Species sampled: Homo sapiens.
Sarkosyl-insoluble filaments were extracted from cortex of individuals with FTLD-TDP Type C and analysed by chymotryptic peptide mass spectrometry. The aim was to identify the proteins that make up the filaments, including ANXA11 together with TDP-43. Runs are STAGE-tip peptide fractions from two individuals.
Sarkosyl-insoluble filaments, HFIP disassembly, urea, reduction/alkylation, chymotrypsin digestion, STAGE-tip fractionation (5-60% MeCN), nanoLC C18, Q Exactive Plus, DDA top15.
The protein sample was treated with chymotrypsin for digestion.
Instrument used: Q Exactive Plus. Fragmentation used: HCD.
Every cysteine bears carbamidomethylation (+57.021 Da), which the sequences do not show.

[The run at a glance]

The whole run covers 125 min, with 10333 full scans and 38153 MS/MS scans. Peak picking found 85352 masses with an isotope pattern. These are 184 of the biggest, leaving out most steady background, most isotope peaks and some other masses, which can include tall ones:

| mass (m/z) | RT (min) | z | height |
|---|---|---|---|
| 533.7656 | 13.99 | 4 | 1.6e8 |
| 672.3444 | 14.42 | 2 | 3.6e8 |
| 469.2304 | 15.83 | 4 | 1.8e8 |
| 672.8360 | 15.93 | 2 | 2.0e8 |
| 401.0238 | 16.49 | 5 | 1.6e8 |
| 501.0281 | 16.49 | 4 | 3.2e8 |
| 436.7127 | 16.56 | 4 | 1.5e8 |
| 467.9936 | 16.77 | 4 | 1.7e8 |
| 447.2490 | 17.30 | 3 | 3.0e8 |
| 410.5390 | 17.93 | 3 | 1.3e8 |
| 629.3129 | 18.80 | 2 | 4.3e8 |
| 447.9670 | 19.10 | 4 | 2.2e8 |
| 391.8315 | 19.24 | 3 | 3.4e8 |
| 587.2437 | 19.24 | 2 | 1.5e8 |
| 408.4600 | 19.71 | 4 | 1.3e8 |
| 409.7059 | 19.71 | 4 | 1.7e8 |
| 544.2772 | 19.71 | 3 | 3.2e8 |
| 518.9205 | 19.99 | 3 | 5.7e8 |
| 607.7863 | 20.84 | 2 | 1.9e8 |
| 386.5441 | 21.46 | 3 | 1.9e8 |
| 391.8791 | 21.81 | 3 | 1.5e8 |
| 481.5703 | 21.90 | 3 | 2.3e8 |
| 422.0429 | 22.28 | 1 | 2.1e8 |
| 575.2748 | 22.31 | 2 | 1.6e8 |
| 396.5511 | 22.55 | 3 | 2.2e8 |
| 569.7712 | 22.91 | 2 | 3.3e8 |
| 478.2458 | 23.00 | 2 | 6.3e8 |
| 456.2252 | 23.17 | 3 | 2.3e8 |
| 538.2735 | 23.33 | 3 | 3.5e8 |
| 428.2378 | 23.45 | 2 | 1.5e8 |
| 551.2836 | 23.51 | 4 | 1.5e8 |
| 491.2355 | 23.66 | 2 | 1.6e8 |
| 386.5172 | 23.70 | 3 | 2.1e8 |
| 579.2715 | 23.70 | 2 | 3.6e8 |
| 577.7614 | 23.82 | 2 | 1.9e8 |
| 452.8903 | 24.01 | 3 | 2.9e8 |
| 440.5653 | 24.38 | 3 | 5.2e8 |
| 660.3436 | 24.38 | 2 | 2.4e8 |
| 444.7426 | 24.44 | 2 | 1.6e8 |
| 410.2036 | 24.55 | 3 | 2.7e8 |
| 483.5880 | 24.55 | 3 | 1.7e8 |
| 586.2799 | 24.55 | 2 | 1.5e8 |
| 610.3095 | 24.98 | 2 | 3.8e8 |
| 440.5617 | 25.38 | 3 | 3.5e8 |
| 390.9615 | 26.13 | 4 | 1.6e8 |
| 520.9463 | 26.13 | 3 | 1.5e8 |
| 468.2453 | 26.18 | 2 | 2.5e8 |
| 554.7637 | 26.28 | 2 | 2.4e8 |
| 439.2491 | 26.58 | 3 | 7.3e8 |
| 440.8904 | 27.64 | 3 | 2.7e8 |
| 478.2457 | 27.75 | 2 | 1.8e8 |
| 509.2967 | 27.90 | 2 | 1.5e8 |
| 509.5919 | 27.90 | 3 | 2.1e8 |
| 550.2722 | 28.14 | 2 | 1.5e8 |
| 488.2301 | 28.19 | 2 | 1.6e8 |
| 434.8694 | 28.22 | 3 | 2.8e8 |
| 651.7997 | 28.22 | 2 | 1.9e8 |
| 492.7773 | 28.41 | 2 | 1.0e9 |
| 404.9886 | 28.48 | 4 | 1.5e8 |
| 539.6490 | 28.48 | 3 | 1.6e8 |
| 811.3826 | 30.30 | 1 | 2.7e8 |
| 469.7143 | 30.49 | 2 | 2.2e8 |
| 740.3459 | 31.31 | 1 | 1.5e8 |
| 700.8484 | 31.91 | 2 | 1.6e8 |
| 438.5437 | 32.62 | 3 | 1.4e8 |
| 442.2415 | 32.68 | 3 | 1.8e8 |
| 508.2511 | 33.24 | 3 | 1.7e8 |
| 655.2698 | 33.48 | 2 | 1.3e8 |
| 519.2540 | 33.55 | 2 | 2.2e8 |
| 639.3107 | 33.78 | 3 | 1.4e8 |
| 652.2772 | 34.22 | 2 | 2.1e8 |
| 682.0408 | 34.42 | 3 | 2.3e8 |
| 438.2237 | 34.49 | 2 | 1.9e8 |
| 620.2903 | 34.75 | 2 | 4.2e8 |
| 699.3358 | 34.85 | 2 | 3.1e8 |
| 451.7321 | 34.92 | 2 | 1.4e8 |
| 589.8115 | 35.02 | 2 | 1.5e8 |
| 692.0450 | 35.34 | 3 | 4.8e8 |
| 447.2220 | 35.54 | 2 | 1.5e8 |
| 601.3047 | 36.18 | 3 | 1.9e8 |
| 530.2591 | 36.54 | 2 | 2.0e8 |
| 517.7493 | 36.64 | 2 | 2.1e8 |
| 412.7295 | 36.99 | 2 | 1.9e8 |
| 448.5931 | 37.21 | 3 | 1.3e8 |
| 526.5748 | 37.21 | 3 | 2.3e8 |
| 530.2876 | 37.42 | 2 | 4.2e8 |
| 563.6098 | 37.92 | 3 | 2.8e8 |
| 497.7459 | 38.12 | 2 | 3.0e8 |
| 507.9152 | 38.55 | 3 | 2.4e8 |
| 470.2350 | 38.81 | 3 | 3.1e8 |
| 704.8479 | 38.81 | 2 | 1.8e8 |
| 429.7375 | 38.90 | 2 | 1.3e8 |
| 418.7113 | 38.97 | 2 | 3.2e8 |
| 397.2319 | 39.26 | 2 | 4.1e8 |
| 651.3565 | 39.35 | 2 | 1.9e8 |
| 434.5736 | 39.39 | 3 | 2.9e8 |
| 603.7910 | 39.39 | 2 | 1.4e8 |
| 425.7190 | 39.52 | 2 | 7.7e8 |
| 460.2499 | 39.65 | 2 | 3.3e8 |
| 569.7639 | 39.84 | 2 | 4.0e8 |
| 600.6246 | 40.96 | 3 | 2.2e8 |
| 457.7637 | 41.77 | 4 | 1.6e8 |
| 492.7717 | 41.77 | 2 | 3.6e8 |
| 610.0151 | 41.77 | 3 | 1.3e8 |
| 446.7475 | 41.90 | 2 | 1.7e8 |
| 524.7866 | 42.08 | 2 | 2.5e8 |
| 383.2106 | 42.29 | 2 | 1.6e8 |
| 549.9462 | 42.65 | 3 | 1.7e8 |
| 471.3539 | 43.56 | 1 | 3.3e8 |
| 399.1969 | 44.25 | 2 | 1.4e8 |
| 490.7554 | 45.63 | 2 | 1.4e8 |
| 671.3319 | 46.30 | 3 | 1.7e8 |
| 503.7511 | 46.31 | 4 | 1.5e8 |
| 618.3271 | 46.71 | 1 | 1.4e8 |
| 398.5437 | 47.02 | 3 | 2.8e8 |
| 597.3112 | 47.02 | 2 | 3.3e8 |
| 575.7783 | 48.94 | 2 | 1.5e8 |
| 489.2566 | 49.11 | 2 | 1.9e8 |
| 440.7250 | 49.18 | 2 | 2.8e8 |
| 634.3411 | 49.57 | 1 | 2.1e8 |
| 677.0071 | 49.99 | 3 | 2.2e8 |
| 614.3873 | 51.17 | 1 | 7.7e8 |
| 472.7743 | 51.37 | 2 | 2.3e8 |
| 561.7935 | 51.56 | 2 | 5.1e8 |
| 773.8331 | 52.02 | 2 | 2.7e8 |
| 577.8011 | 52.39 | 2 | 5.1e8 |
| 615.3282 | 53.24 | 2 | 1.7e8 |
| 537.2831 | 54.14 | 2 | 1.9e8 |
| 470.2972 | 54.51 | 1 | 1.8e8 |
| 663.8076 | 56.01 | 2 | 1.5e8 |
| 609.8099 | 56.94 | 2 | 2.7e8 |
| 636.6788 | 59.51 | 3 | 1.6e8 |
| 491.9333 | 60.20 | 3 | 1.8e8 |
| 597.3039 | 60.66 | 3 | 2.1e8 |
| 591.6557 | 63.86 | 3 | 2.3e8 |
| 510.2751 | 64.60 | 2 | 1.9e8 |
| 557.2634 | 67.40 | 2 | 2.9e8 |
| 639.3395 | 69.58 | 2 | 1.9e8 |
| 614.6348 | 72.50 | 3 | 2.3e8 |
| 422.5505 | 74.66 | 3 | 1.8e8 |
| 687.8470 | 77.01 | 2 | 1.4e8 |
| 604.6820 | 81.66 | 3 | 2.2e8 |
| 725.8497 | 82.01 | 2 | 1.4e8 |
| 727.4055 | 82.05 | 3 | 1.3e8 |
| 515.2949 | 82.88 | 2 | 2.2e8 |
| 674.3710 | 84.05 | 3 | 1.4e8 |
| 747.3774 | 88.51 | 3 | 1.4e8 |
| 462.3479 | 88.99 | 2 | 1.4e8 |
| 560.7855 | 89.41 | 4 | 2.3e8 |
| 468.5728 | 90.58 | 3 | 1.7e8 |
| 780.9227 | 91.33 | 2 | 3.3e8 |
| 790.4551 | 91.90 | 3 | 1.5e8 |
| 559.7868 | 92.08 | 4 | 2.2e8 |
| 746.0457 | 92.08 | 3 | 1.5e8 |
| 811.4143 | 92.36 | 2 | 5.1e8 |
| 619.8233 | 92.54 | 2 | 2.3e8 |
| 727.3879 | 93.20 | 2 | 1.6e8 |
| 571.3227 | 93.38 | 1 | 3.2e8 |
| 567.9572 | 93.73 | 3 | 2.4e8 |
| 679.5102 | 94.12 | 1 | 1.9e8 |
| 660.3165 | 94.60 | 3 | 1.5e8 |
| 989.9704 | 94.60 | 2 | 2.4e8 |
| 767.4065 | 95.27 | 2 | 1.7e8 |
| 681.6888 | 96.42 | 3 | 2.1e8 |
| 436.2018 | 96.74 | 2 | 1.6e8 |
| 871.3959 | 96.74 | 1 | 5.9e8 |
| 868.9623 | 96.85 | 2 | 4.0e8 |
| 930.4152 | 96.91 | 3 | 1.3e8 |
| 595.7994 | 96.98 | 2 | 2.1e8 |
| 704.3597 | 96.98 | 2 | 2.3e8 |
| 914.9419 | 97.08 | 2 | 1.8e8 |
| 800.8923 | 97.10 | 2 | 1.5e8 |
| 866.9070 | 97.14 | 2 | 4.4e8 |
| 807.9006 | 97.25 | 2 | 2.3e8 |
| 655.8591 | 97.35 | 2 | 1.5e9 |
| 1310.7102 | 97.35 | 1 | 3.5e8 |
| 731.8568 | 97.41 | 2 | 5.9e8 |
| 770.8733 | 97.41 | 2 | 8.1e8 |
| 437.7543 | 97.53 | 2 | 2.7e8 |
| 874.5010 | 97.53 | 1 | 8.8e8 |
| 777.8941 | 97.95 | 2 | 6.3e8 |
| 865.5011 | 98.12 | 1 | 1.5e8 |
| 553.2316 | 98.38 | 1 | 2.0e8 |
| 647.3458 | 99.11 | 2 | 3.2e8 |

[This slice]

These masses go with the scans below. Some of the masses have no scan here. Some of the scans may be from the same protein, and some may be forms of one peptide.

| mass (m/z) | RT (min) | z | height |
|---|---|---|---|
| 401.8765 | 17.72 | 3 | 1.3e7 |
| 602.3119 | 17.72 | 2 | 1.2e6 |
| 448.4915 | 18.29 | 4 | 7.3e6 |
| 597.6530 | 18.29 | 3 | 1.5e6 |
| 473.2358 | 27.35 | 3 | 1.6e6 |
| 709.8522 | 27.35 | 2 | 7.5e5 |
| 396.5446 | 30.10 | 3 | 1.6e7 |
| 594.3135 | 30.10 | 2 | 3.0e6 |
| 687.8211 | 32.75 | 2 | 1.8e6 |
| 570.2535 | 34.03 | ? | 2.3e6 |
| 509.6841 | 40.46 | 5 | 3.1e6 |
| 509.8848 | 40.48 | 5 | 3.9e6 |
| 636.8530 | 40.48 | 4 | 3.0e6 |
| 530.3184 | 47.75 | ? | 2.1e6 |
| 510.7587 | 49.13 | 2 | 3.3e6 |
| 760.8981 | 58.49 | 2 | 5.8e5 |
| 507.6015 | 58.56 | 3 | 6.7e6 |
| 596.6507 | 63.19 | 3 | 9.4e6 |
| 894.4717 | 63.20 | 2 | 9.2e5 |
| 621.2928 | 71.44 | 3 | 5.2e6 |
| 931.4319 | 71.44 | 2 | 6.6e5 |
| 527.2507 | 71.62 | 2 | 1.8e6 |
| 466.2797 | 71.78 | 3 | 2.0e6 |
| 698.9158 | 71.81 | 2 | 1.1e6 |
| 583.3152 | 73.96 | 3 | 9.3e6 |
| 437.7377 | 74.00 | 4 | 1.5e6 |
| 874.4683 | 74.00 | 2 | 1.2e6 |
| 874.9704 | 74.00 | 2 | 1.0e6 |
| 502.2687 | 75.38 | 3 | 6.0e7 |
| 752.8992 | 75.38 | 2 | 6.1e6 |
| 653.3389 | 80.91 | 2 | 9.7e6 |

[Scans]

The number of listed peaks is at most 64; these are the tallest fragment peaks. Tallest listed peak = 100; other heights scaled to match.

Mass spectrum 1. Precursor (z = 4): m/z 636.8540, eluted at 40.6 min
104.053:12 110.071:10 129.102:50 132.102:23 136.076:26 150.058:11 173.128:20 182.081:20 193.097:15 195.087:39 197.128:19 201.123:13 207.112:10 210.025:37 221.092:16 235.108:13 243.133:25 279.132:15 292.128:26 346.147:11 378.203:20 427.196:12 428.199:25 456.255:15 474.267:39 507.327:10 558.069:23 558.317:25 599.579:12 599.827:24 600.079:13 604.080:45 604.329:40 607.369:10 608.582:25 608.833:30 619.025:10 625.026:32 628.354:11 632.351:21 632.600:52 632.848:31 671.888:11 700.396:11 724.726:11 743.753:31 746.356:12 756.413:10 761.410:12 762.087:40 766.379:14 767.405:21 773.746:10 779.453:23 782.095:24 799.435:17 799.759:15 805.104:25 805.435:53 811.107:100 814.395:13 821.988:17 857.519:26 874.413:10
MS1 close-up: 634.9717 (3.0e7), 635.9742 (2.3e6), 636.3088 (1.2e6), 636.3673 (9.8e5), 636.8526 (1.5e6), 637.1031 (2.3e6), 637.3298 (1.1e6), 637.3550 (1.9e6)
Best match: ISDIRNCKSKEAEIKRINKEL
Confidence in the match: probable, 90%
Annotation: y1 132.102 | a2 173.128 | b2 201.123 | y2-H2O 243.133 | y8^2 507.327 | y18^4 558.069 | y18^4 M+1 558.317 | y10^2 607.369 | y20^4 608.582 | y20^4 M+1 608.833 | precursor-H2O^4 632.351 | precursor-NH3^4 632.600 | precursor-NH3^4 M+1 632.848 | y11^2 671.888 | y18^3 743.753 | b19^3 762.087 | b13^2 766.379 | y13^2 779.453 | y19^3 782.095 | b20^3 805.104 | b20^3 M+1 805.435 | y20^3 811.107

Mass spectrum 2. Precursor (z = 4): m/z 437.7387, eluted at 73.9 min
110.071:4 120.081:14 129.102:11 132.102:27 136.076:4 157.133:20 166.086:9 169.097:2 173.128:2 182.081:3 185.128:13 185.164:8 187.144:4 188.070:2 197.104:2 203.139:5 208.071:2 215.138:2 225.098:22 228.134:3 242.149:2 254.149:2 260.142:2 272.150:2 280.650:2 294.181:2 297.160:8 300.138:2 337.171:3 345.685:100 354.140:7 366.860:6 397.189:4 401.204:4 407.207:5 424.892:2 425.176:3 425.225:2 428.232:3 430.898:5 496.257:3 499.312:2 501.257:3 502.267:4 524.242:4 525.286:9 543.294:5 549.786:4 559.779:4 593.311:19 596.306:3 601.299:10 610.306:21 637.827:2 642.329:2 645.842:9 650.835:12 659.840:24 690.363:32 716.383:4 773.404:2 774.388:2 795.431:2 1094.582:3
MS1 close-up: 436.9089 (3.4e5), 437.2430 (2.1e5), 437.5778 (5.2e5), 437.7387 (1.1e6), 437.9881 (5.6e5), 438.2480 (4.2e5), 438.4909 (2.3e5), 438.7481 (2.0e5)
Best match: SHEAVKTHIDTVINAL
Confidence in the match: secure, 99%
Annotation: immonium H 110.071 | y1 132.102 | y2-H2O 185.128 | a2 197.104 | y2 203.139 | b2 225.098 | b3 354.140 | b11^3 407.207 | b4 425.176 | b9^2 502.267 | b5 524.242 | b10^2 559.779 | b11-H2O^2 601.299 | b11^2 610.306 | b12-H2O^2 650.835 | b12^2 659.840 | b13^2 716.383 | b14^2 773.404

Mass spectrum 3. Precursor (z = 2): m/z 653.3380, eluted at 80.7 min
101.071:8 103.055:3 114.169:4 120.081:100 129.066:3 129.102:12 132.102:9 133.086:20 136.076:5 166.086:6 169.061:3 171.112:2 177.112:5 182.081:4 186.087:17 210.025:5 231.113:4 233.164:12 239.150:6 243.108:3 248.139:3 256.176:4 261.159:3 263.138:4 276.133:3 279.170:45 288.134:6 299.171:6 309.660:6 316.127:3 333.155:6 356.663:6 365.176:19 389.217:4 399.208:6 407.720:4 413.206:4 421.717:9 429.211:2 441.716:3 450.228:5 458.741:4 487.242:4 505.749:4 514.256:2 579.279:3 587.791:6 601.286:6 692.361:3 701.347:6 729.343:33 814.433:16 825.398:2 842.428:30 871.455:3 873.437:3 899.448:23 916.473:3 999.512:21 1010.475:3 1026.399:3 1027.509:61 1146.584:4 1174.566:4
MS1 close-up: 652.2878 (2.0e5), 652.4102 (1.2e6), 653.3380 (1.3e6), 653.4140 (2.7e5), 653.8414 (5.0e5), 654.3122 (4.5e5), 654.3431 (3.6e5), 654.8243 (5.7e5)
Best match: VRACNQLGQFL
Confidence in the match: secure, 99%
Annotation: immonium Q 101.071 | immonium F 120.081 | y1 132.102 | internal LG 171.112 | internal GQ 186.087 | b2-NH3 239.150 | internal NQ 243.108 | internal QF-CO 248.139 | b2 256.176 | y2-H2O 261.159 | internal QF 276.133 | y2 279.170 | internal QLG 299.171 | internal GQF 333.155 | b6-NH3^2 356.663 | b6^2 365.176 | y3-H2O 389.217 | b7-NH3^2 413.206 | b7^2 421.717 | b8-NH3^2 441.716 | b8^2 450.228 | b4 487.242 | b9-NH3^2 505.749 | b9^2 514.256 | b10-NH3^2 579.279 | b10^2 587.791 | b5 601.286 | a6 701.347 | b6 729.343 | a7 814.433 | b7-NH3 825.398 | b7 842.428 | a8 871.455 | b8 899.448 | a9 999.512 | b9-NH3 1010.475 | b9 1027.509 | a10 1146.584 | b10 1174.566

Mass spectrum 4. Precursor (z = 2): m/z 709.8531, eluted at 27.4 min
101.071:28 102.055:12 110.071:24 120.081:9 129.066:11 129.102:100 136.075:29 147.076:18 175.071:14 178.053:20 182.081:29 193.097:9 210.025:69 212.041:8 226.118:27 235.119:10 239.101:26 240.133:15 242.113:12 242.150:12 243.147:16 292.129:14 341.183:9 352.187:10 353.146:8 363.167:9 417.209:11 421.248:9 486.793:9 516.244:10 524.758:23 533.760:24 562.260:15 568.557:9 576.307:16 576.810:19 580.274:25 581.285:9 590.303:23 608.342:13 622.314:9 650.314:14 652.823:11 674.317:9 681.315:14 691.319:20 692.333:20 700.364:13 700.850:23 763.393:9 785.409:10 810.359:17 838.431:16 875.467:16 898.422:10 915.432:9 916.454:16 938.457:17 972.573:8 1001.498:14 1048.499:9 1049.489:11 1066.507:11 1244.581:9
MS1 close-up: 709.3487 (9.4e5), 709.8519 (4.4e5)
Best match: SSNKYTEKQIGY at M+1
Confidence in the match: secure, 99%
Annotation: immonium Q 101.071 | immonium E 102.055 | immonium Y 136.075 | a2 147.076 | b2 175.071 | y1 182.081 | y2 239.101 | y3 352.187 | b4 417.209 | b9-H2O^2 524.758 | b9^2 533.760 | b5-H2O 562.260 | b5 580.274 | b10^2 590.303 | y5 608.342 | y10^2 622.314 | b6 681.315 | precursor-NH3^2 700.850 | b7 810.359 | y7 838.431 | b8 938.457 | y8 1001.498 | b9-H2O 1048.499 | b9-NH3 1049.489 | b9 1066.507

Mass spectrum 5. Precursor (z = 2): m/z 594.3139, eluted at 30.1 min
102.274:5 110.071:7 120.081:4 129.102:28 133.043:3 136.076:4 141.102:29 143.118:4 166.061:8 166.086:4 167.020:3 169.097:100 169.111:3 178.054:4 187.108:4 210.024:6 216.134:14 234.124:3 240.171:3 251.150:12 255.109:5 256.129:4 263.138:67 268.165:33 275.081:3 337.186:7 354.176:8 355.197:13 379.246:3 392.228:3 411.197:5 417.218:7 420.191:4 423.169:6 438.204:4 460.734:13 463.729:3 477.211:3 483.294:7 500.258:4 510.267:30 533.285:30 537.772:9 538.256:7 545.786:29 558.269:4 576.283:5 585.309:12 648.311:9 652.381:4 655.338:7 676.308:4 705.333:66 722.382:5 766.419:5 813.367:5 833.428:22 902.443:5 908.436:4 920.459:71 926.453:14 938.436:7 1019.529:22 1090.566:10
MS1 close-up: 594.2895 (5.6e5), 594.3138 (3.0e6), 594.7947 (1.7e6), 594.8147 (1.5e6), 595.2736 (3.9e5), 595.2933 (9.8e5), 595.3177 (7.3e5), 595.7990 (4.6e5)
Best match: PAVSKGDGMRGL
Confidence in the match: secure, 99%
Annotation: a2 141.102 | b2 169.097 | internal VS 187.108 | internal SK 216.134 | a3 240.171 | b3 268.165 | b4-H2O 337.186 | b4 355.197 | y8^2 417.218 | y9^2 460.734 | b5 483.294 | b10^2 500.258 | y10^2 510.267 | y5 533.285 | y11^2 545.786 | precursor-H2O^2 585.309 | y6 648.311 | b7 655.338 | y7 705.333 | y8 833.428 | y9-H2O 902.443 | y9 920.459 | y10 1019.529 | y11 1090.566
Further peaks fit a co-eluting peptide: IHKSSVNCPF, charge 2, m/z 594.79; its peaks: y1 166.086 | b2 251.150 | y2 263.138 | b3 379.246 | y3 423.169 | b7 766.419 | b8 926.453 | y8 938.436

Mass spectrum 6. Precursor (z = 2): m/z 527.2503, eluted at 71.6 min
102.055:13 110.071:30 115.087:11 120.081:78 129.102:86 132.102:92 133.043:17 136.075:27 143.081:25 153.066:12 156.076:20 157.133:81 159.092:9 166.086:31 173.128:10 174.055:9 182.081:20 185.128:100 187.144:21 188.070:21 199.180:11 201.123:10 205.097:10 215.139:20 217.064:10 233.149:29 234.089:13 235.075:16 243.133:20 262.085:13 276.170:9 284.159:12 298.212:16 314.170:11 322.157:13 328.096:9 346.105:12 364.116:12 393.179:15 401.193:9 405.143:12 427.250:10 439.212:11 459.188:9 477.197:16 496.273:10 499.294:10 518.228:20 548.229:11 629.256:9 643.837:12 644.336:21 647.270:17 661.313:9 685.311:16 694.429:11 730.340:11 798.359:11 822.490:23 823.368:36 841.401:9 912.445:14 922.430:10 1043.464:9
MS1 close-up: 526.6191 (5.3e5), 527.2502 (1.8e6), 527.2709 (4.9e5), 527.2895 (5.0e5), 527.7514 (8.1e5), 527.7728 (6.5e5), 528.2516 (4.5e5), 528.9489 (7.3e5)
Best match: LALESM[Oxidation]CTL
Confidence in the match: secure, 99%
Annotation: immonium E 102.055 | y1 132.102 | immonium C(cam) 133.043 | a2 157.133 | b2 185.128 | y2-H2O 215.139 | y2 233.149 | b3 298.212 | internal ALE 314.170 | internal ESM[Oxidation]-H2O 346.105 | internal ESM[Oxidation] 364.116 | y3 393.179 | b4 427.250 | internal LESM[Oxidation] 477.197 | b5-H2O 496.273 | b6 661.313

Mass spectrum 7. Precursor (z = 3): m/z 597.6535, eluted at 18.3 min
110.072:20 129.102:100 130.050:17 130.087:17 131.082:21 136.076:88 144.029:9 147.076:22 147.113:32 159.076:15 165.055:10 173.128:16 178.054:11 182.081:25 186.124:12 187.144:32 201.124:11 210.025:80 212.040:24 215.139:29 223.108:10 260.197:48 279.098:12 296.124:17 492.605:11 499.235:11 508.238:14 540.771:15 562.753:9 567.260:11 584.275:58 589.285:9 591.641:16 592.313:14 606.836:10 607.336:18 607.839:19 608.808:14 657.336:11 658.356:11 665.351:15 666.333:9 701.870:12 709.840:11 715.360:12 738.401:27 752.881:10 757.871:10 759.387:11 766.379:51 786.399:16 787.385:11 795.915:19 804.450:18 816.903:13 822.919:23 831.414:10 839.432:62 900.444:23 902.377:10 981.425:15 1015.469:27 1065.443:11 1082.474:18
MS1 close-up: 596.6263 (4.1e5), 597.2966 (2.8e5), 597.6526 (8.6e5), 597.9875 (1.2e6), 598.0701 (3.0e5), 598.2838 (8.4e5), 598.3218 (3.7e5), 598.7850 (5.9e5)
Compared with scan 1, the neutral mass is about 753.45 Da lighter. Shared peaks include that scan's b2 and b13^2. Shifted by that mass, divided by the ion's charge: that scan's y18^3 to 492.605 (y12^3 here).
Best match: ISDIRNCKSKEAEIK
Confidence in the match: secure, 99%
Annotation: y1-H2O 129.102 | y1-NH3 130.087 | y1 147.113 | a2 173.128 | b2 201.124 | y2 260.197 | y12^3 492.605 | precursor-H2O^3 591.641 | b11-H2O^2 657.336 | b11^2 666.333 | y12^2 738.401 | b13-NH3^2 757.871 | b13^2 766.379 | y13^2 795.915 | y7 804.450 | b14^2 822.919 | y14^2 839.432

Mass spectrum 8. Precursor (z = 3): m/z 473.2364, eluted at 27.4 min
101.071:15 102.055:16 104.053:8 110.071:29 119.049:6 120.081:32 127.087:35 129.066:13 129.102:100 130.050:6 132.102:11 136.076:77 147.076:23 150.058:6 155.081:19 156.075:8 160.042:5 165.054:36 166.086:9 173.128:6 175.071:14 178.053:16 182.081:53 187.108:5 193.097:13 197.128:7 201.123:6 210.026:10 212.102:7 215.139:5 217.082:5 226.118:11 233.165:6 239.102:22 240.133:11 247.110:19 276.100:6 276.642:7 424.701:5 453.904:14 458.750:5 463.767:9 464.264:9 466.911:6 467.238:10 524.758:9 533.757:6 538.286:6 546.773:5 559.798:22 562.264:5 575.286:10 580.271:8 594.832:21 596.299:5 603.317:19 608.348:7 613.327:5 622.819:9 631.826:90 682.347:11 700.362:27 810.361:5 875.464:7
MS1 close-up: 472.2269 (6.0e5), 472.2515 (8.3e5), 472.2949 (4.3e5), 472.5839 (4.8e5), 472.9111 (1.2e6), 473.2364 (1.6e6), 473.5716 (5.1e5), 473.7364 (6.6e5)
Best match: SSNKYTEKQIGY
Confidence in the match: secure, 99%
Annotation: immonium Q 101.071 | immonium E 102.055 | immonium Y 136.076 | a2 147.076 | b2 175.071 | y1 182.081 | y2 239.102 | b9-H2O^2 524.758 | b9^2 533.757 | b5-H2O 562.264 | b5 580.271 | b7 810.361

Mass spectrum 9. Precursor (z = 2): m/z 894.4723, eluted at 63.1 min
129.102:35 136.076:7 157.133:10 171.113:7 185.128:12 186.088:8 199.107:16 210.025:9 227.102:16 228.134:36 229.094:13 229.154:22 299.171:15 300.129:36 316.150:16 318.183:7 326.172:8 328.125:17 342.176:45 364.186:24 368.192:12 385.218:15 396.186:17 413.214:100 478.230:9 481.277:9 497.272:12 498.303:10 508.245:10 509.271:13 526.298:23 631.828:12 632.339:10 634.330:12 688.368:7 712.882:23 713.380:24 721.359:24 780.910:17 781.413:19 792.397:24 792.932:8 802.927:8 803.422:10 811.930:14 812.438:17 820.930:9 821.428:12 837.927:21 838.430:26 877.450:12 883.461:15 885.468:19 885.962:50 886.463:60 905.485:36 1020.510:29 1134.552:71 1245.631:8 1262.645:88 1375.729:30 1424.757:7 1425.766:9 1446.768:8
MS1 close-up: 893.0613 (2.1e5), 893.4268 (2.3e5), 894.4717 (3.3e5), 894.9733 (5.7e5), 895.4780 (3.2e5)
Best match: INNAIKNDLASRNPTF
Confidence in the match: secure, 99%
Annotation: internal AI-CO 157.133 | internal PT-CO 171.113 | internal AI 185.128 | internal NA 186.088 | internal PT 199.107 | b2 228.134 | internal NN 229.094 | internal NAI 299.171 | internal NNA 300.129 | b3 342.176 | y3 364.186 | a4 385.218 | b4-NH3 396.186 | b4 413.214 | y4 478.230 | a5 498.303 | b5-NH3 509.271 | b5 526.298 | y11^2 631.828 | y5 634.330 | y12^2 688.368 | b13^2 712.882 | b13^2 M+1 713.380 | y6 721.359 | y14^2 780.910 | y14^2 M+1 781.413 | y7 792.397 | b15-H2O^2 802.927 | b15-NH3^2 803.422 | b15^2 811.930 | b15^2 M+1 812.438 | y15^2 837.927 | y15^2 M+1 838.430 | b8 883.461 | precursor-H2O^2 885.468 | precursor-NH3^2 885.962 | precursor-NH3^2 M+1 886.463 | y8 905.485 | y9 1020.510 | y10 1134.552 | y11 1262.645 | y12 1375.729 | b13 1424.757 | b13 M+1 1425.766 | y13 1446.768

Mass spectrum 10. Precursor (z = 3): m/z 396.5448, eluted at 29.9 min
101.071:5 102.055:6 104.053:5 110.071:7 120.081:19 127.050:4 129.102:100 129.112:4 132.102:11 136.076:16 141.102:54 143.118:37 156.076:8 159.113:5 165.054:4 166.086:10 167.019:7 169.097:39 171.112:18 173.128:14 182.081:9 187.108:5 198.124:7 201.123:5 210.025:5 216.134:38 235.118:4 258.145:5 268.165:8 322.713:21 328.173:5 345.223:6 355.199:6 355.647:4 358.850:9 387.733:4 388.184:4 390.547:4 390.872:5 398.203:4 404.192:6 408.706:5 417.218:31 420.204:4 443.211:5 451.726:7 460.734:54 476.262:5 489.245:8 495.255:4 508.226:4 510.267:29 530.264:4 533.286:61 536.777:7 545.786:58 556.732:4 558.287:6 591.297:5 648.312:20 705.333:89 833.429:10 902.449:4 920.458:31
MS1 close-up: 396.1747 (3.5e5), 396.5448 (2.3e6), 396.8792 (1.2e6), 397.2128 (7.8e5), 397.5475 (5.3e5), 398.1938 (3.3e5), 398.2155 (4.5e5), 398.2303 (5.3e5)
Same neutral mass as scan 5, at another charge and at about the same time. Recurring here: scan 5's y6, y7, y8, y8^2, y9, y9^2, y10^2 and y11^2.
Best match: PAVSKGDGMRGL
Confidence in the match: secure, 99%
Annotation: immonium M 104.053 | immonium R 129.112 | y1 132.102 | a2 141.102 | internal VS-CO 159.113 | b2 169.097 | y2-H2O 171.112 | internal VS 187.108 | internal SK-H2O 198.124 | internal SK 216.134 | internal AVS 258.145 | b3 268.165 | b7^2 328.173 | y3 345.223 | b4 355.199 | internal SKGD 388.184 | precursor-NH3^3 390.872 | y8-NH3^2 408.706 | y8^2 417.218 | y9-H2O^2 451.726 | y9^2 460.734 | y4 476.262 | y10^2 510.267 | y5 533.286 | y11-H2O^2 536.777 | y11^2 545.786 | y6 648.312 | y7 705.333 | y8 833.429 | y9-H2O 902.449 | y9 920.458

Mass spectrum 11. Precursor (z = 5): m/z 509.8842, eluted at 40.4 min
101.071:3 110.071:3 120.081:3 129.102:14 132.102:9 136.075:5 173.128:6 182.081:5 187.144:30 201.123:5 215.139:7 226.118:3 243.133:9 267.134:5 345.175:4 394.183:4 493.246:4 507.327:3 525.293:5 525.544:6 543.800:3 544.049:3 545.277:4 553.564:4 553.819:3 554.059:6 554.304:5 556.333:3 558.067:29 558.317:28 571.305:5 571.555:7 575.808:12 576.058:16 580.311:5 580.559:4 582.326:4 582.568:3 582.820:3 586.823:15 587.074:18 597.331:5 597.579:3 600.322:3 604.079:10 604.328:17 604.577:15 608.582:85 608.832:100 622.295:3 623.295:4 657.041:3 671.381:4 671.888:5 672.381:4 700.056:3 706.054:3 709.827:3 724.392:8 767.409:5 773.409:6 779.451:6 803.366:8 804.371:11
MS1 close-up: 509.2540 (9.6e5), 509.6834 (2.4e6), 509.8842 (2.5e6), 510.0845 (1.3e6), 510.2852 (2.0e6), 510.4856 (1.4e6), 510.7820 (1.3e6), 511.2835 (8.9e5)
Best match: ISDIRNCKSKEAEIKRINKEL at M+1
Confidence in the match: probable, 90%
Annotation: y1 132.102 | a2 173.128 | b2 201.123 | y2-H2O 243.133 | y8^2 507.327 | y11^2 671.888 | y17^3 706.054 | y13^2 779.451

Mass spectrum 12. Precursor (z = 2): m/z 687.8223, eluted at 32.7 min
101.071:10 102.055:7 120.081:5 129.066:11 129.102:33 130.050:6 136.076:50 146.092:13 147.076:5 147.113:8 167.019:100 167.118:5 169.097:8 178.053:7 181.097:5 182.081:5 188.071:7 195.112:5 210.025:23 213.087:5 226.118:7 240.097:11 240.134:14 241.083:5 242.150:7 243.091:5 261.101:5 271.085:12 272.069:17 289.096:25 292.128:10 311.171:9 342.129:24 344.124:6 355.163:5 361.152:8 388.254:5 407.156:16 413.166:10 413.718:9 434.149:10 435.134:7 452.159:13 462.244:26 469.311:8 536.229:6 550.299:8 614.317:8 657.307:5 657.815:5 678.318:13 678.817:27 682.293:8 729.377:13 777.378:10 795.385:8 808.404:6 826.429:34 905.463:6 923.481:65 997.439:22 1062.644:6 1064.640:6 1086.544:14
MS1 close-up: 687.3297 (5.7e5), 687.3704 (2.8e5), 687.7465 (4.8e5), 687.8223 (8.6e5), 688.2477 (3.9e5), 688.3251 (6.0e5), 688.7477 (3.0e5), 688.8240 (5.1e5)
Best match: QCYPPPEDAAVK
Confidence in the match: secure, 99%
Annotation: a1 101.071 | immonium E 102.055 | y1-H2O 129.102 | immonium Y 136.076 | y1 147.113 | internal PP-CO 167.118 | internal PP 195.112 | internal AAV 242.150 | a2 261.101 | b2-H2O 271.085 | b2-NH3 272.069 | b2 289.096 | internal PED 342.129 | y4 388.254 | internal PEDA 413.166 | y8^2 413.718 | b3-H2O 434.149 | b3-NH3 435.134 | b3 452.159 | y9^2 462.244 | y6-H2O 614.317 | precursor-H2O^2 678.817 | y7 729.377 | y8 826.429 | y9-H2O 905.463 | y9 923.481 | y10 1086.544

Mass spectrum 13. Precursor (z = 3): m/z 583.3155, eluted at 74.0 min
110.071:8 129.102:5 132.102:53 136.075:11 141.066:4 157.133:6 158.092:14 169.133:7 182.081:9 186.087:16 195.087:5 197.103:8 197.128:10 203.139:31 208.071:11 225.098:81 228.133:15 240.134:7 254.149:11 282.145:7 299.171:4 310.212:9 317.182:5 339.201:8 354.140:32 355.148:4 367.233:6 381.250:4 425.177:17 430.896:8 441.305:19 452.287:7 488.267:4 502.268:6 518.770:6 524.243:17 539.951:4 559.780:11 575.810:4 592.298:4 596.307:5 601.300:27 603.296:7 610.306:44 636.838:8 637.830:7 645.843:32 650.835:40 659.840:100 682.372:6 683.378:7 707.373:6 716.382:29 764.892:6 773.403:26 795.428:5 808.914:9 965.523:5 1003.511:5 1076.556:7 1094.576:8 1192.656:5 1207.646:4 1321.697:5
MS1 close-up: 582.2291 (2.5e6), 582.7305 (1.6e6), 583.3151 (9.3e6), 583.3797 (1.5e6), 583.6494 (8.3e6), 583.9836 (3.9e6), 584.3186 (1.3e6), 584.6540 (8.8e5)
The same neutral mass as scan 2, at another charge and at about the same time. The peaks in common include scan 2's b9^2, b10^2, b11^2, b12^2, b13^2, b14^2, y1 and y2.
Best match: SHEAVKTHIDTVINAL
Confidence in the match: secure, 99%
Annotation: immonium H 110.071 | y1 132.102 | internal NA-CO 158.092 | internal NA 186.087 | a2 197.103 | y2 203.139 | b2 225.098 | internal IN 228.133 | y3-H2O 299.171 | y3 317.182 | b3 354.140 | b4 425.177 | b9^2 502.268 | b5 524.243 | b10^2 559.780 | b11-H2O^2 601.300 | b11^2 610.306 | b12-H2O^2 650.835 | b12^2 659.840 | b13-H2O^2 707.373 | b13^2 716.382 | b14-NH3^2 764.892 | b14^2 773.403 | b15^2 808.914

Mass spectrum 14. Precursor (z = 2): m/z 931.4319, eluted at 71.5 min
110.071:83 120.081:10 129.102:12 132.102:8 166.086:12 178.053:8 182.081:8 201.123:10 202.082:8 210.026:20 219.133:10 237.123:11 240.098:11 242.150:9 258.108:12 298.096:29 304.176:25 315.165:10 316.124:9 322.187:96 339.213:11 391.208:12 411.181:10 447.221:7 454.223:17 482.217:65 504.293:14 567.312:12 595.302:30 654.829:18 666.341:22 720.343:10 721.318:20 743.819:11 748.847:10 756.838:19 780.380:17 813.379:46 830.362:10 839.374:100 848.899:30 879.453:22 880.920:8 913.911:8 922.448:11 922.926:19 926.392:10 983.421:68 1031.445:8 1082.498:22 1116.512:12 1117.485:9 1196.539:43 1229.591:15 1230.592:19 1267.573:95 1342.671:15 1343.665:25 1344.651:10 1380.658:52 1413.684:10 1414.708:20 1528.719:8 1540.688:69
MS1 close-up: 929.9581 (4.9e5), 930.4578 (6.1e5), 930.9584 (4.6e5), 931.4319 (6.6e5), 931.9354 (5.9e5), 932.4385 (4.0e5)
Best match: ALHCIANVGSREMGEAF
Confidence in the match: probable, 90%
Annotation: immonium H 110.071 | immonium F 120.081 | y1 166.086 | y2 237.123 | internal GEA-H2O 240.098 | internal GEA 258.108 | internal HC 298.096 | b3-H2O 304.176 | b3 322.187 | internal LHC 411.181 | a4 454.223 | b4 482.217 | b5 595.302 | b12^2 654.829 | b6 666.341 | b13^2 720.343 | b14^2 748.847 | b7 780.380 | b15^2 813.379 | y15-H2O^2 830.362 | y7 839.374 | b16^2 848.899 | b8 879.453 | precursor-H2O^2 922.448 | precursor-NH3^2 922.926 | y8 926.392 | y9 983.421 | y10 1082.498 | y11 1196.539 | y12 1267.573 | y13 1380.658 | y14 1540.688

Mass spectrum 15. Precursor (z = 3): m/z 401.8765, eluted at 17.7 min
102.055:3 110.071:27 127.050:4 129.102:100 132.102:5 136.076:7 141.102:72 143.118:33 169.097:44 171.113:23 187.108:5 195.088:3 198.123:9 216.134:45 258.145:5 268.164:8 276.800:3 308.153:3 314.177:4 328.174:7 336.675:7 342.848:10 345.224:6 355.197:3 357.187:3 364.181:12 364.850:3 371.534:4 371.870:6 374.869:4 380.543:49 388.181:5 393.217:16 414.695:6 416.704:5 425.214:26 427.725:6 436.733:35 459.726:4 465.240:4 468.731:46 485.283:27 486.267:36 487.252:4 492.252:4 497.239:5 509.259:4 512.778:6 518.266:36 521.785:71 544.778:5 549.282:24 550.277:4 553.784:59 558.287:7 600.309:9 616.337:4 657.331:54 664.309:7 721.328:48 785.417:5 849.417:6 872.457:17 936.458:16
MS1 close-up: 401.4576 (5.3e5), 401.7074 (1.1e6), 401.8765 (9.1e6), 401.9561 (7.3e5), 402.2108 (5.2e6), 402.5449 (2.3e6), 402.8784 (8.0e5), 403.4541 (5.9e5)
Relative to scan 5, the neutral mass is about 15.99 Da heavier. Recurring here: that scan's b2, b3 and b4. Shifted by that mass, divided by the ion's charge: scan 5's y5 to 549.282, y6 to 664.309, y7 to 721.328, y8 to 849.417, y8^2 to 425.214.
Best match: PAVSKGDGM[Oxidation]RGL
Confidence in the match: secure, 99%
Annotation: y1 132.102 | a2 141.102 | b2 169.097 | y2-H2O 171.113 | internal AVS 258.145 | b3 268.164 | b7^2 328.174 | y3 345.224 | b4 355.197 | precursor-CH4SO^3 380.543 | internal SKGD 388.181 | y8-CH4SO^2 393.217 | y8-NH3^2 416.704 | y8^2 425.214 | y9-CH4SO^2 436.733 | y9-H2O^2 459.726 | y9^2 468.731 | y5-CH4SO 485.283 | y10-CH4SO^2 486.267 | y10-H2O^2 509.259 | y10^2 518.266 | y11-CH4SO^2 521.785 | y11-H2O^2 544.778 | y5 549.282 | y11^2 553.784 | y6-CH4SO 600.309 | y7-CH4SO 657.331 | y6 664.309 | y7 721.328 | y8 849.417 | y9-CH4SO 872.457 | y9 936.458

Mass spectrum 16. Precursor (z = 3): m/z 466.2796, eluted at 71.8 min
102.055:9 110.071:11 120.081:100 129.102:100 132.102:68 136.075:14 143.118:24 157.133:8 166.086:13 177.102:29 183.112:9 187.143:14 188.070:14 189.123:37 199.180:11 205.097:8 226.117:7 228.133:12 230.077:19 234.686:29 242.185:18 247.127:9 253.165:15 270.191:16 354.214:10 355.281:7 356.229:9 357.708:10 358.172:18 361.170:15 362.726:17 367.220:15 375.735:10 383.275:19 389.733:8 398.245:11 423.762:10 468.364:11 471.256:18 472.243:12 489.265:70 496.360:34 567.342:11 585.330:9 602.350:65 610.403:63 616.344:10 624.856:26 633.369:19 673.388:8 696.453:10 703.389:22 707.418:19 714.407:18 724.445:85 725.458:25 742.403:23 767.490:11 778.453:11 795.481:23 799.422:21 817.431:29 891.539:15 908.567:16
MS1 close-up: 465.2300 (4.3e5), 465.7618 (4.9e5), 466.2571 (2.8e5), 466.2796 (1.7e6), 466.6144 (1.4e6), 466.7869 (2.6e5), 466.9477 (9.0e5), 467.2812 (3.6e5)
Best match: IRLINNAIKNDL
Confidence in the match: secure, 99%
Annotation: y1 132.102 | internal IN 228.133 | internal ND 230.077 | internal IK 242.185 | y2 247.127 | b2-NH3 253.165 | b2 270.191 | b6-NH3^2 354.214 | a3 355.281 | internal IKN 356.229 | internal KND 358.172 | y3 361.170 | b6^2 362.726 | b3 383.275 | b7-NH3^2 389.733 | b7^2 398.245 | a4 468.364 | y4-H2O 471.256 | y4-NH3 472.243 | y4 489.265 | b4 496.360 | b10-NH3^2 567.342 | y5 602.350 | b5 610.403 | b11-NH3^2 624.856 | b11^2 633.369 | y6 673.388 | a6 696.453 | b6-NH3 707.418 | b6 724.445 | a7 767.490 | b7-NH3 778.453 | b7 795.481 | b8-NH3 891.539 | b8 908.567

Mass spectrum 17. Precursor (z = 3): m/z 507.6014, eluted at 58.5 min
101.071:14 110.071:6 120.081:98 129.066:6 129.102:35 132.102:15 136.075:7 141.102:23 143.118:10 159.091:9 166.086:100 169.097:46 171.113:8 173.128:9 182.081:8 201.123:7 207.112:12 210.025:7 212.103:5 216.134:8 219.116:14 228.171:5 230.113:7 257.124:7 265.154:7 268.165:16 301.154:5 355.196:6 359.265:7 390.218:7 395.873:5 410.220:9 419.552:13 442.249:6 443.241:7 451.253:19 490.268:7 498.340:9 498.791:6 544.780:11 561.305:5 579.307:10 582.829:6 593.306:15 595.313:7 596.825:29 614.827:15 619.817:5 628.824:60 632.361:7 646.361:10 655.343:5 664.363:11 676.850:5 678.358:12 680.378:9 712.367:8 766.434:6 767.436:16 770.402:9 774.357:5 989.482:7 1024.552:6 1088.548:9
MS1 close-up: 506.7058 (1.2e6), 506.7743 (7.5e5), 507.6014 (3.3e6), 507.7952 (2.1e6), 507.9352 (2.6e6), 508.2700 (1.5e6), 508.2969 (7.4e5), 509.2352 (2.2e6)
Compared with scan 15, the neutral mass is about 317.17 Da heavier. Recurring here: that scan's b2, b3 and b4. Moved by the same mass, divided by the ion's charge: that scan's y10^2 to 676.850 (y13^2 here).
Best match: PAVSKGDGM[Oxidation]RGLAVF
Confidence in the match: secure, 99%
Annotation: immonium F 120.081 | a2 141.102 | internal AV-CO 143.118 | y1 166.086 | b2 169.097 | internal AV 171.113 | internal SK 216.134 | y2 265.154 | b3 268.165 | b4 355.196 | b12^2 593.306 | b13-H2O^2 619.817 | b13^2 628.824 | b7 655.343 | y13^2 676.850 | b14^2 678.358 | b8 712.367

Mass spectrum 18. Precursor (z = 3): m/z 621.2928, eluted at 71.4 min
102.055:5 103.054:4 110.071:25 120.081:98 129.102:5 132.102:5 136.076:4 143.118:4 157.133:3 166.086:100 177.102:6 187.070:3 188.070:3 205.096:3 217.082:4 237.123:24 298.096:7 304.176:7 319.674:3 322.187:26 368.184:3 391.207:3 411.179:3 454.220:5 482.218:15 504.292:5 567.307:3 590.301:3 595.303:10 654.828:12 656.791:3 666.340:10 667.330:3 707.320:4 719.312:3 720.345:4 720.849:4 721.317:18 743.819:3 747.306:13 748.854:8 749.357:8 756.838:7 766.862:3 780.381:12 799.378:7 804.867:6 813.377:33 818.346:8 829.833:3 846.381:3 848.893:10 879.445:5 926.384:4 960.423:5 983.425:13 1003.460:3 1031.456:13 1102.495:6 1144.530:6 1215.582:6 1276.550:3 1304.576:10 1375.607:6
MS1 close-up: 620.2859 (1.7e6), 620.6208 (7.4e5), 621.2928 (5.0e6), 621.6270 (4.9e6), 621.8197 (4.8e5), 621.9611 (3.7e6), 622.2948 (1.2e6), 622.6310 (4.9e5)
The same neutral mass as scan 14, in a different charge state and at about the same time. The peaks in common include that scan's b12^2, b13^2, b14^2, b15^2, b16^2, y1, y2 and y9.
Best match: ALHCIANVGSREMGEAF
Confidence in the match: secure, 99%
Annotation: immonium E 102.055 | immonium H 110.071 | immonium F 120.081 | a2 157.133 | y1 166.086 | internal GE 187.070 | y2 237.123 | internal HC 298.096 | b3-H2O 304.176 | b3 322.187 | y7-H2O^2 411.179 | a4 454.220 | b4 482.218 | a5 567.307 | b11^2 590.301 | b5 595.303 | b12^2 654.828 | b6 666.340 | b13^2 720.345 | b13^2 M+1 720.849 | b14^2 748.854 | b14^2 M+1 749.357 | b7 780.381 | b15-NH3^2 804.867 | b15^2 813.377 | b16^2 848.893 | b8 879.445 | y9 983.425

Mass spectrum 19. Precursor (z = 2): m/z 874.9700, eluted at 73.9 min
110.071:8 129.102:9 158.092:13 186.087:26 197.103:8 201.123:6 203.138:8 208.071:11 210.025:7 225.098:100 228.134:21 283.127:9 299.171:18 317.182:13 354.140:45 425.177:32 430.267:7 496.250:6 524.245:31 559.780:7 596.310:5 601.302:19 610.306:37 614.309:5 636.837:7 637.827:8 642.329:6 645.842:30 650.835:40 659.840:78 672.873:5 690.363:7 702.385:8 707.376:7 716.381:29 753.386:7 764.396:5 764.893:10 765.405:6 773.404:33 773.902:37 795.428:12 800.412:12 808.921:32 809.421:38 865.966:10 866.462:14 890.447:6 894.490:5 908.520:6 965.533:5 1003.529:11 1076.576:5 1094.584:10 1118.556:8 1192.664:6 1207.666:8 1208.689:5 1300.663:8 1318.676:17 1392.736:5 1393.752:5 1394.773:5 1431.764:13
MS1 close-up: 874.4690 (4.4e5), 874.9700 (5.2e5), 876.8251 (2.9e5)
Best match: SHEAVKTHIDTVINAL at M+1
Confidence in the match: secure, 99%
Annotation: immonium H 110.071 | internal NA-CO 158.092 | internal NA 186.087 | a2 197.103 | internal TV 201.123 | y2 203.138 | b2 225.098 | internal IN 228.134 | y3-H2O 299.171 | y3 317.182 | b3 354.140 | b4 425.177 | y4 430.267 | a5 496.250 | b5 524.245 | b10^2 559.780 | b11-H2O^2 601.302 | b11^2 610.306 | b12-H2O^2 650.835 | b12^2 659.840 | b13-H2O^2 707.376 | b13^2 716.381 | b7 753.386 | b14-H2O^2 764.396 | b14-NH3^2 764.893 | b14^2 773.404 | b14^2 M+1 773.902 | b15-NH3^2 800.412 | b15^2 808.921 | b15^2 M+1 809.421 | b8 890.447 | b9 1003.529 | b10 1118.556 | y11-NH3 1207.666 | b12-H2O 1300.663 | b12 1318.676 | b13 1431.764

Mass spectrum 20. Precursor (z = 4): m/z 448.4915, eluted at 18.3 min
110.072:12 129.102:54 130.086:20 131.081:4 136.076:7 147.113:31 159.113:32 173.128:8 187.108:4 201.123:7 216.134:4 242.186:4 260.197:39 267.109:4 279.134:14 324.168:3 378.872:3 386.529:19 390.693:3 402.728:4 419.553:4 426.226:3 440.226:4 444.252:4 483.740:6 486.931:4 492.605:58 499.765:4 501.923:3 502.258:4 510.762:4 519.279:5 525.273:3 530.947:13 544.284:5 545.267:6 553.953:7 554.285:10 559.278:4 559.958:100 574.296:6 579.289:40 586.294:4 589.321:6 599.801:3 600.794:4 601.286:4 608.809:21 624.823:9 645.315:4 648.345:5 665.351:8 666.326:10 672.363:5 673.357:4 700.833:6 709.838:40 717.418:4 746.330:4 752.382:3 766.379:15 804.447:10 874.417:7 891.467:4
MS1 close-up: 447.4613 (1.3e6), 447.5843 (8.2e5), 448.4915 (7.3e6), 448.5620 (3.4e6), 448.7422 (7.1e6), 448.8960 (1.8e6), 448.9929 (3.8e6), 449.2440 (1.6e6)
The same neutral mass as scan 7, in a different charge state and at about the same time. Shared peaks include scan 7's b2, b13^2, y1, y2, y7 and y12^3.
Best match: ISDIRNCKSKEAEIK
Confidence in the match: secure, 99%
Annotation: y1-H2O 129.102 | y1-NH3 130.086 | y1 147.113 | a2 173.128 | b2 201.123 | internal KS 216.134 | y2-H2O 242.186 | y2 260.197 | y7^2 402.728 | y12^3 492.605 | y13^3 530.947 | internal RNCK 559.278 | y14^3 559.958 | y5 589.321 | y6 717.418 | b13^2 766.379 | y7 804.447

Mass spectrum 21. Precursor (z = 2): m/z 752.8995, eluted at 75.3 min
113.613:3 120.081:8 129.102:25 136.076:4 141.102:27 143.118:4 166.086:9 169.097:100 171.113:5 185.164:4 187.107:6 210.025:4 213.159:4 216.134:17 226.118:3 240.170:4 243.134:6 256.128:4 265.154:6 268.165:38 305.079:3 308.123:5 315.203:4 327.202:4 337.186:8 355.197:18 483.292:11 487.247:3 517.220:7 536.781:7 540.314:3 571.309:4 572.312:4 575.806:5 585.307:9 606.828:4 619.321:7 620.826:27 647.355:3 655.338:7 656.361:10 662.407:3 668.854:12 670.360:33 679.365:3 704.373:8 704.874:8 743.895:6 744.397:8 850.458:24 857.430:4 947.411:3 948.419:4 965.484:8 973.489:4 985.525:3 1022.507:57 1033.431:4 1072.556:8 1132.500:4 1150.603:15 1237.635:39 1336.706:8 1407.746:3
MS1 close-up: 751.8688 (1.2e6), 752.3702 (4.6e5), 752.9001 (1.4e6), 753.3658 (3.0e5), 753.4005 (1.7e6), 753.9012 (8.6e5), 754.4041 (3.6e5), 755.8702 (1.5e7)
Against scan 17, this peptide measures about 16.00 Da lighter. The peaks in common include scan 17's b2, b3, b4, b7, y1 and y2. Shifted by that mass, divided by the ion's charge: that scan's b12^2 to 585.307, b13^2 to 620.826, b14^2 to 670.360, y13^2 to 668.854.
Best match: PAVSKGDGMRGLAVF
Confidence in the match: secure, 99%
Annotation: immonium F 120.081 | a2 141.102 | internal AV-CO 143.118 | y1 166.086 | b2 169.097 | internal AV 171.113 | internal VS 187.107 | internal SK 216.134 | a3 240.170 | y2 265.154 | b3 268.165 | internal VSK 315.203 | a4 327.202 | b4-H2O 337.186 | b4 355.197 | b5 483.292 | b6 540.314 | y11^2 575.806 | b12^2 585.307 | y12^2 619.321 | b13^2 620.826 | b7 655.338 | y13^2 668.854 | b14^2 670.360 | y14^2 704.373 | y14^2 M+1 704.874 | precursor-H2O^2 743.895 | precursor-H2O^2 M+1 744.397 | y8 850.458 | y9 965.484 | y10 1022.507 | y11 1150.603 | y12 1237.635 | y13 1336.706 | y14 1407.746

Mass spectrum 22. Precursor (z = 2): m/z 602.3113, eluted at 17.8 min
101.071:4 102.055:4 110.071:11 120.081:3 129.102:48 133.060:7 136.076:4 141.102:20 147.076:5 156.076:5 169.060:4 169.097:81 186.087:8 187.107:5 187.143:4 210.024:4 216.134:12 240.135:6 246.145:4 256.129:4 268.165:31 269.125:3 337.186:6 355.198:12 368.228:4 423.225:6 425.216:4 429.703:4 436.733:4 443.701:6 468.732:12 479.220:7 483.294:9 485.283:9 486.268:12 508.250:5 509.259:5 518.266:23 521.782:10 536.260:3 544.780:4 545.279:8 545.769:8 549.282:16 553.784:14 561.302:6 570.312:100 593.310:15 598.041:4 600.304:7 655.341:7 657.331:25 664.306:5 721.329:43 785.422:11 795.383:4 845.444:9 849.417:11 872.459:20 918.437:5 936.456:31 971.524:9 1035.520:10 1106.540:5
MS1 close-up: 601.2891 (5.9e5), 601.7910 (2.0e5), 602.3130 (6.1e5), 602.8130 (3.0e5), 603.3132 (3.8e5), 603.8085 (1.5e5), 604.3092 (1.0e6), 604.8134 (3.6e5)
The same neutral mass as scan 15, at another charge and at about the same time. Shared peaks include that scan's y6, y7, y8, y8^2, y9, y9^2, y10^2 and y11^2.
Best match: PAVSKGDGM[Oxidation]RGL
Confidence in the match: secure, 99%
Annotation: a2 141.102 | b2 169.097 | internal VS 187.107 | internal SK 216.134 | b3 268.165 | b4-H2O 337.186 | b4 355.198 | y8^2 425.216 | y9-CH4SO^2 436.733 | y9^2 468.732 | b5 483.294 | y5-CH4SO 485.283 | y10-CH4SO^2 486.268 | b10^2 508.250 | y10-H2O^2 509.259 | y10^2 518.266 | y11-CH4SO^2 521.782 | y11-H2O^2 544.780 | y5 549.282 | y11^2 553.784 | precursor-CH4SO^2 570.312 | precursor-H2O^2 593.310 | b7 655.341 | y7-CH4SO 657.331 | y6 664.306 | y7 721.329 | y8-CH4SO 785.422 | y8 849.417 | y9-CH4SO 872.459 | y9-H2O 918.437 | y9 936.456 | y10-CH4SO 971.524 | y10 1035.520

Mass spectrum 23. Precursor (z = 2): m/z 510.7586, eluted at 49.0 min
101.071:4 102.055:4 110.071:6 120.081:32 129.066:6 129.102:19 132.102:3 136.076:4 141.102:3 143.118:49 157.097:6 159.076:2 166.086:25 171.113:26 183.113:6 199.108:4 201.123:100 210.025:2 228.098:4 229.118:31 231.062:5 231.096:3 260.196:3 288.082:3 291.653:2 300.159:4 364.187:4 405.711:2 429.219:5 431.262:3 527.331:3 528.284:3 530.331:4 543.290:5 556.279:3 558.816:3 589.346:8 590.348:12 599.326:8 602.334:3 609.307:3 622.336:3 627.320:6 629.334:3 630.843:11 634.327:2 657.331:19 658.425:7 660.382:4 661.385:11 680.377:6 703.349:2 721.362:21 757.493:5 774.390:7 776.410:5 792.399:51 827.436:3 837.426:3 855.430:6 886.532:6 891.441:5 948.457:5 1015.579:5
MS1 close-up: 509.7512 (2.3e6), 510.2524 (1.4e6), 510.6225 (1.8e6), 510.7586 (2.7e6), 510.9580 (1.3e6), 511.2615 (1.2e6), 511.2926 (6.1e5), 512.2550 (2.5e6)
Relative to scan 9, the neutral mass is about 767.43 Da lighter. Shared peaks include scan 9's y3, y5, y6 and y7. Shifted by that mass: scan 9's b13 to 657.331 (b6 here).
Best match: DLASRNPTF
Confidence in the match: secure, 99%
Annotation: immonium F 120.081 | internal AS 159.076 | y1 166.086 | internal PT-CO 171.113 | internal PT 199.108 | a2 201.123 | b2 229.118 | b3 300.159 | y3 364.187 | internal ASRN 429.219 | b5 543.290 | a6 629.334 | y5 634.327 | b6 657.331 | y6-H2O 703.349 | y6 721.362 | y7-H2O 774.390 | y7 792.399 | a8 827.436 | b8-H2O 837.426 | b8 855.430

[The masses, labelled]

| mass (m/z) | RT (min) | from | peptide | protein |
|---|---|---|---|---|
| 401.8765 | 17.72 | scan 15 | PAVSKGDGM[Oxidation]RGL | AP2A1 (or a close relative) |
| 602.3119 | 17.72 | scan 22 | PAVSKGDGM[Oxidation]RGL | AP2A1 (or a close relative) |
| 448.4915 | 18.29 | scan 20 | ISDIRNCKSKEAEIK | AP2A1 (or a close relative) |
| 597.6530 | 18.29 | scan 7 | ISDIRNCKSKEAEIK | AP2A1 (or a close relative) |
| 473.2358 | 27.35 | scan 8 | SSNKYTEKQIGY | AP2A1 |
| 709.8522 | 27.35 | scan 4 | SSNKYTEKQIGY at M+1 | AP2A1 |
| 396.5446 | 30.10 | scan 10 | PAVSKGDGMRGL | AP2A1 (or a close relative) |
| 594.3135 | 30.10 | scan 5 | PAVSKGDGMRGL | AP2A1 (or a close relative) |
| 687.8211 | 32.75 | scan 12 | QCYPPPEDAAVK | AP2A1 |
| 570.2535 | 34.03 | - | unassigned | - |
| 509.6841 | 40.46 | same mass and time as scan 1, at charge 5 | ISDIRNCKSKEAEIKRINKEL | AP2A1 (or a close relative) |
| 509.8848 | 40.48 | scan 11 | ISDIRNCKSKEAEIKRINKEL at M+1 | AP2A1 (or a close relative) |
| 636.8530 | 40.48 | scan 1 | ISDIRNCKSKEAEIKRINKEL | AP2A1 (or a close relative) |
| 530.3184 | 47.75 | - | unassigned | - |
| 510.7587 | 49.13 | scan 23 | DLASRNPTF | AP2A1 (or a close relative) |
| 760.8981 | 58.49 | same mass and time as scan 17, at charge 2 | PAVSKGDGM[Oxidation]RGLAVF | AP2A1 (or a close relative) |
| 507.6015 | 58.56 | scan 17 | PAVSKGDGM[Oxidation]RGLAVF | AP2A1 (or a close relative) |
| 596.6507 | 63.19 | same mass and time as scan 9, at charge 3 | INNAIKNDLASRNPTF | AP2A1 (or a close relative) |
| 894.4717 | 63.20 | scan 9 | INNAIKNDLASRNPTF | AP2A1 (or a close relative) |
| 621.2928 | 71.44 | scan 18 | ALHCIANVGSREMGEAF | AP2A1 |
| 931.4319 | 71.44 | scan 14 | ALHCIANVGSREMGEAF | AP2A1 |
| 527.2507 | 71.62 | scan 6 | LALESM[Oxidation]CTL | AP2A1 (or a close relative) |
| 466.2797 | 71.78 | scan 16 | IRLINNAIKNDL | AP2A1 (or a close relative) |
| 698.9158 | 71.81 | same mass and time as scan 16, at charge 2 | IRLINNAIKNDL | AP2A1 (or a close relative) |
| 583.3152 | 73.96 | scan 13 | SHEAVKTHIDTVINAL | AP2A1 |
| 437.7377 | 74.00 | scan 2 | SHEAVKTHIDTVINAL | AP2A1 |
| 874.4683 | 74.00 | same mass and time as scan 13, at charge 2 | SHEAVKTHIDTVINAL | AP2A1 |
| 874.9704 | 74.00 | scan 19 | SHEAVKTHIDTVINAL at M+1 | AP2A1 |
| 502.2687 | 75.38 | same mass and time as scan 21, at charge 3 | PAVSKGDGMRGLAVF | AP2A1 (or a close relative) |
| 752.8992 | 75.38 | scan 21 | PAVSKGDGMRGLAVF | AP2A1 (or a close relative) |
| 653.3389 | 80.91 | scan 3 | VRACNQLGQFL | AP2A1 (or a close relative) |

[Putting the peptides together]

- Scans 1, 2, 3, 4, 5, 6, 7, 8, 9, 10, 11, 12, 13, 14, 15, 16, 17, 18, 19, 20, 21, 22 and 23: 13 peptides of AP-2 complex subunit alpha-1 (AP2A1, O95782). These scans cover residues 2-37, 84-95, 109-127, 131-147, 266-277, 328-338, 348-356 and 362-377 of its 977 residues. 9 of the peptides could also come from a close relative.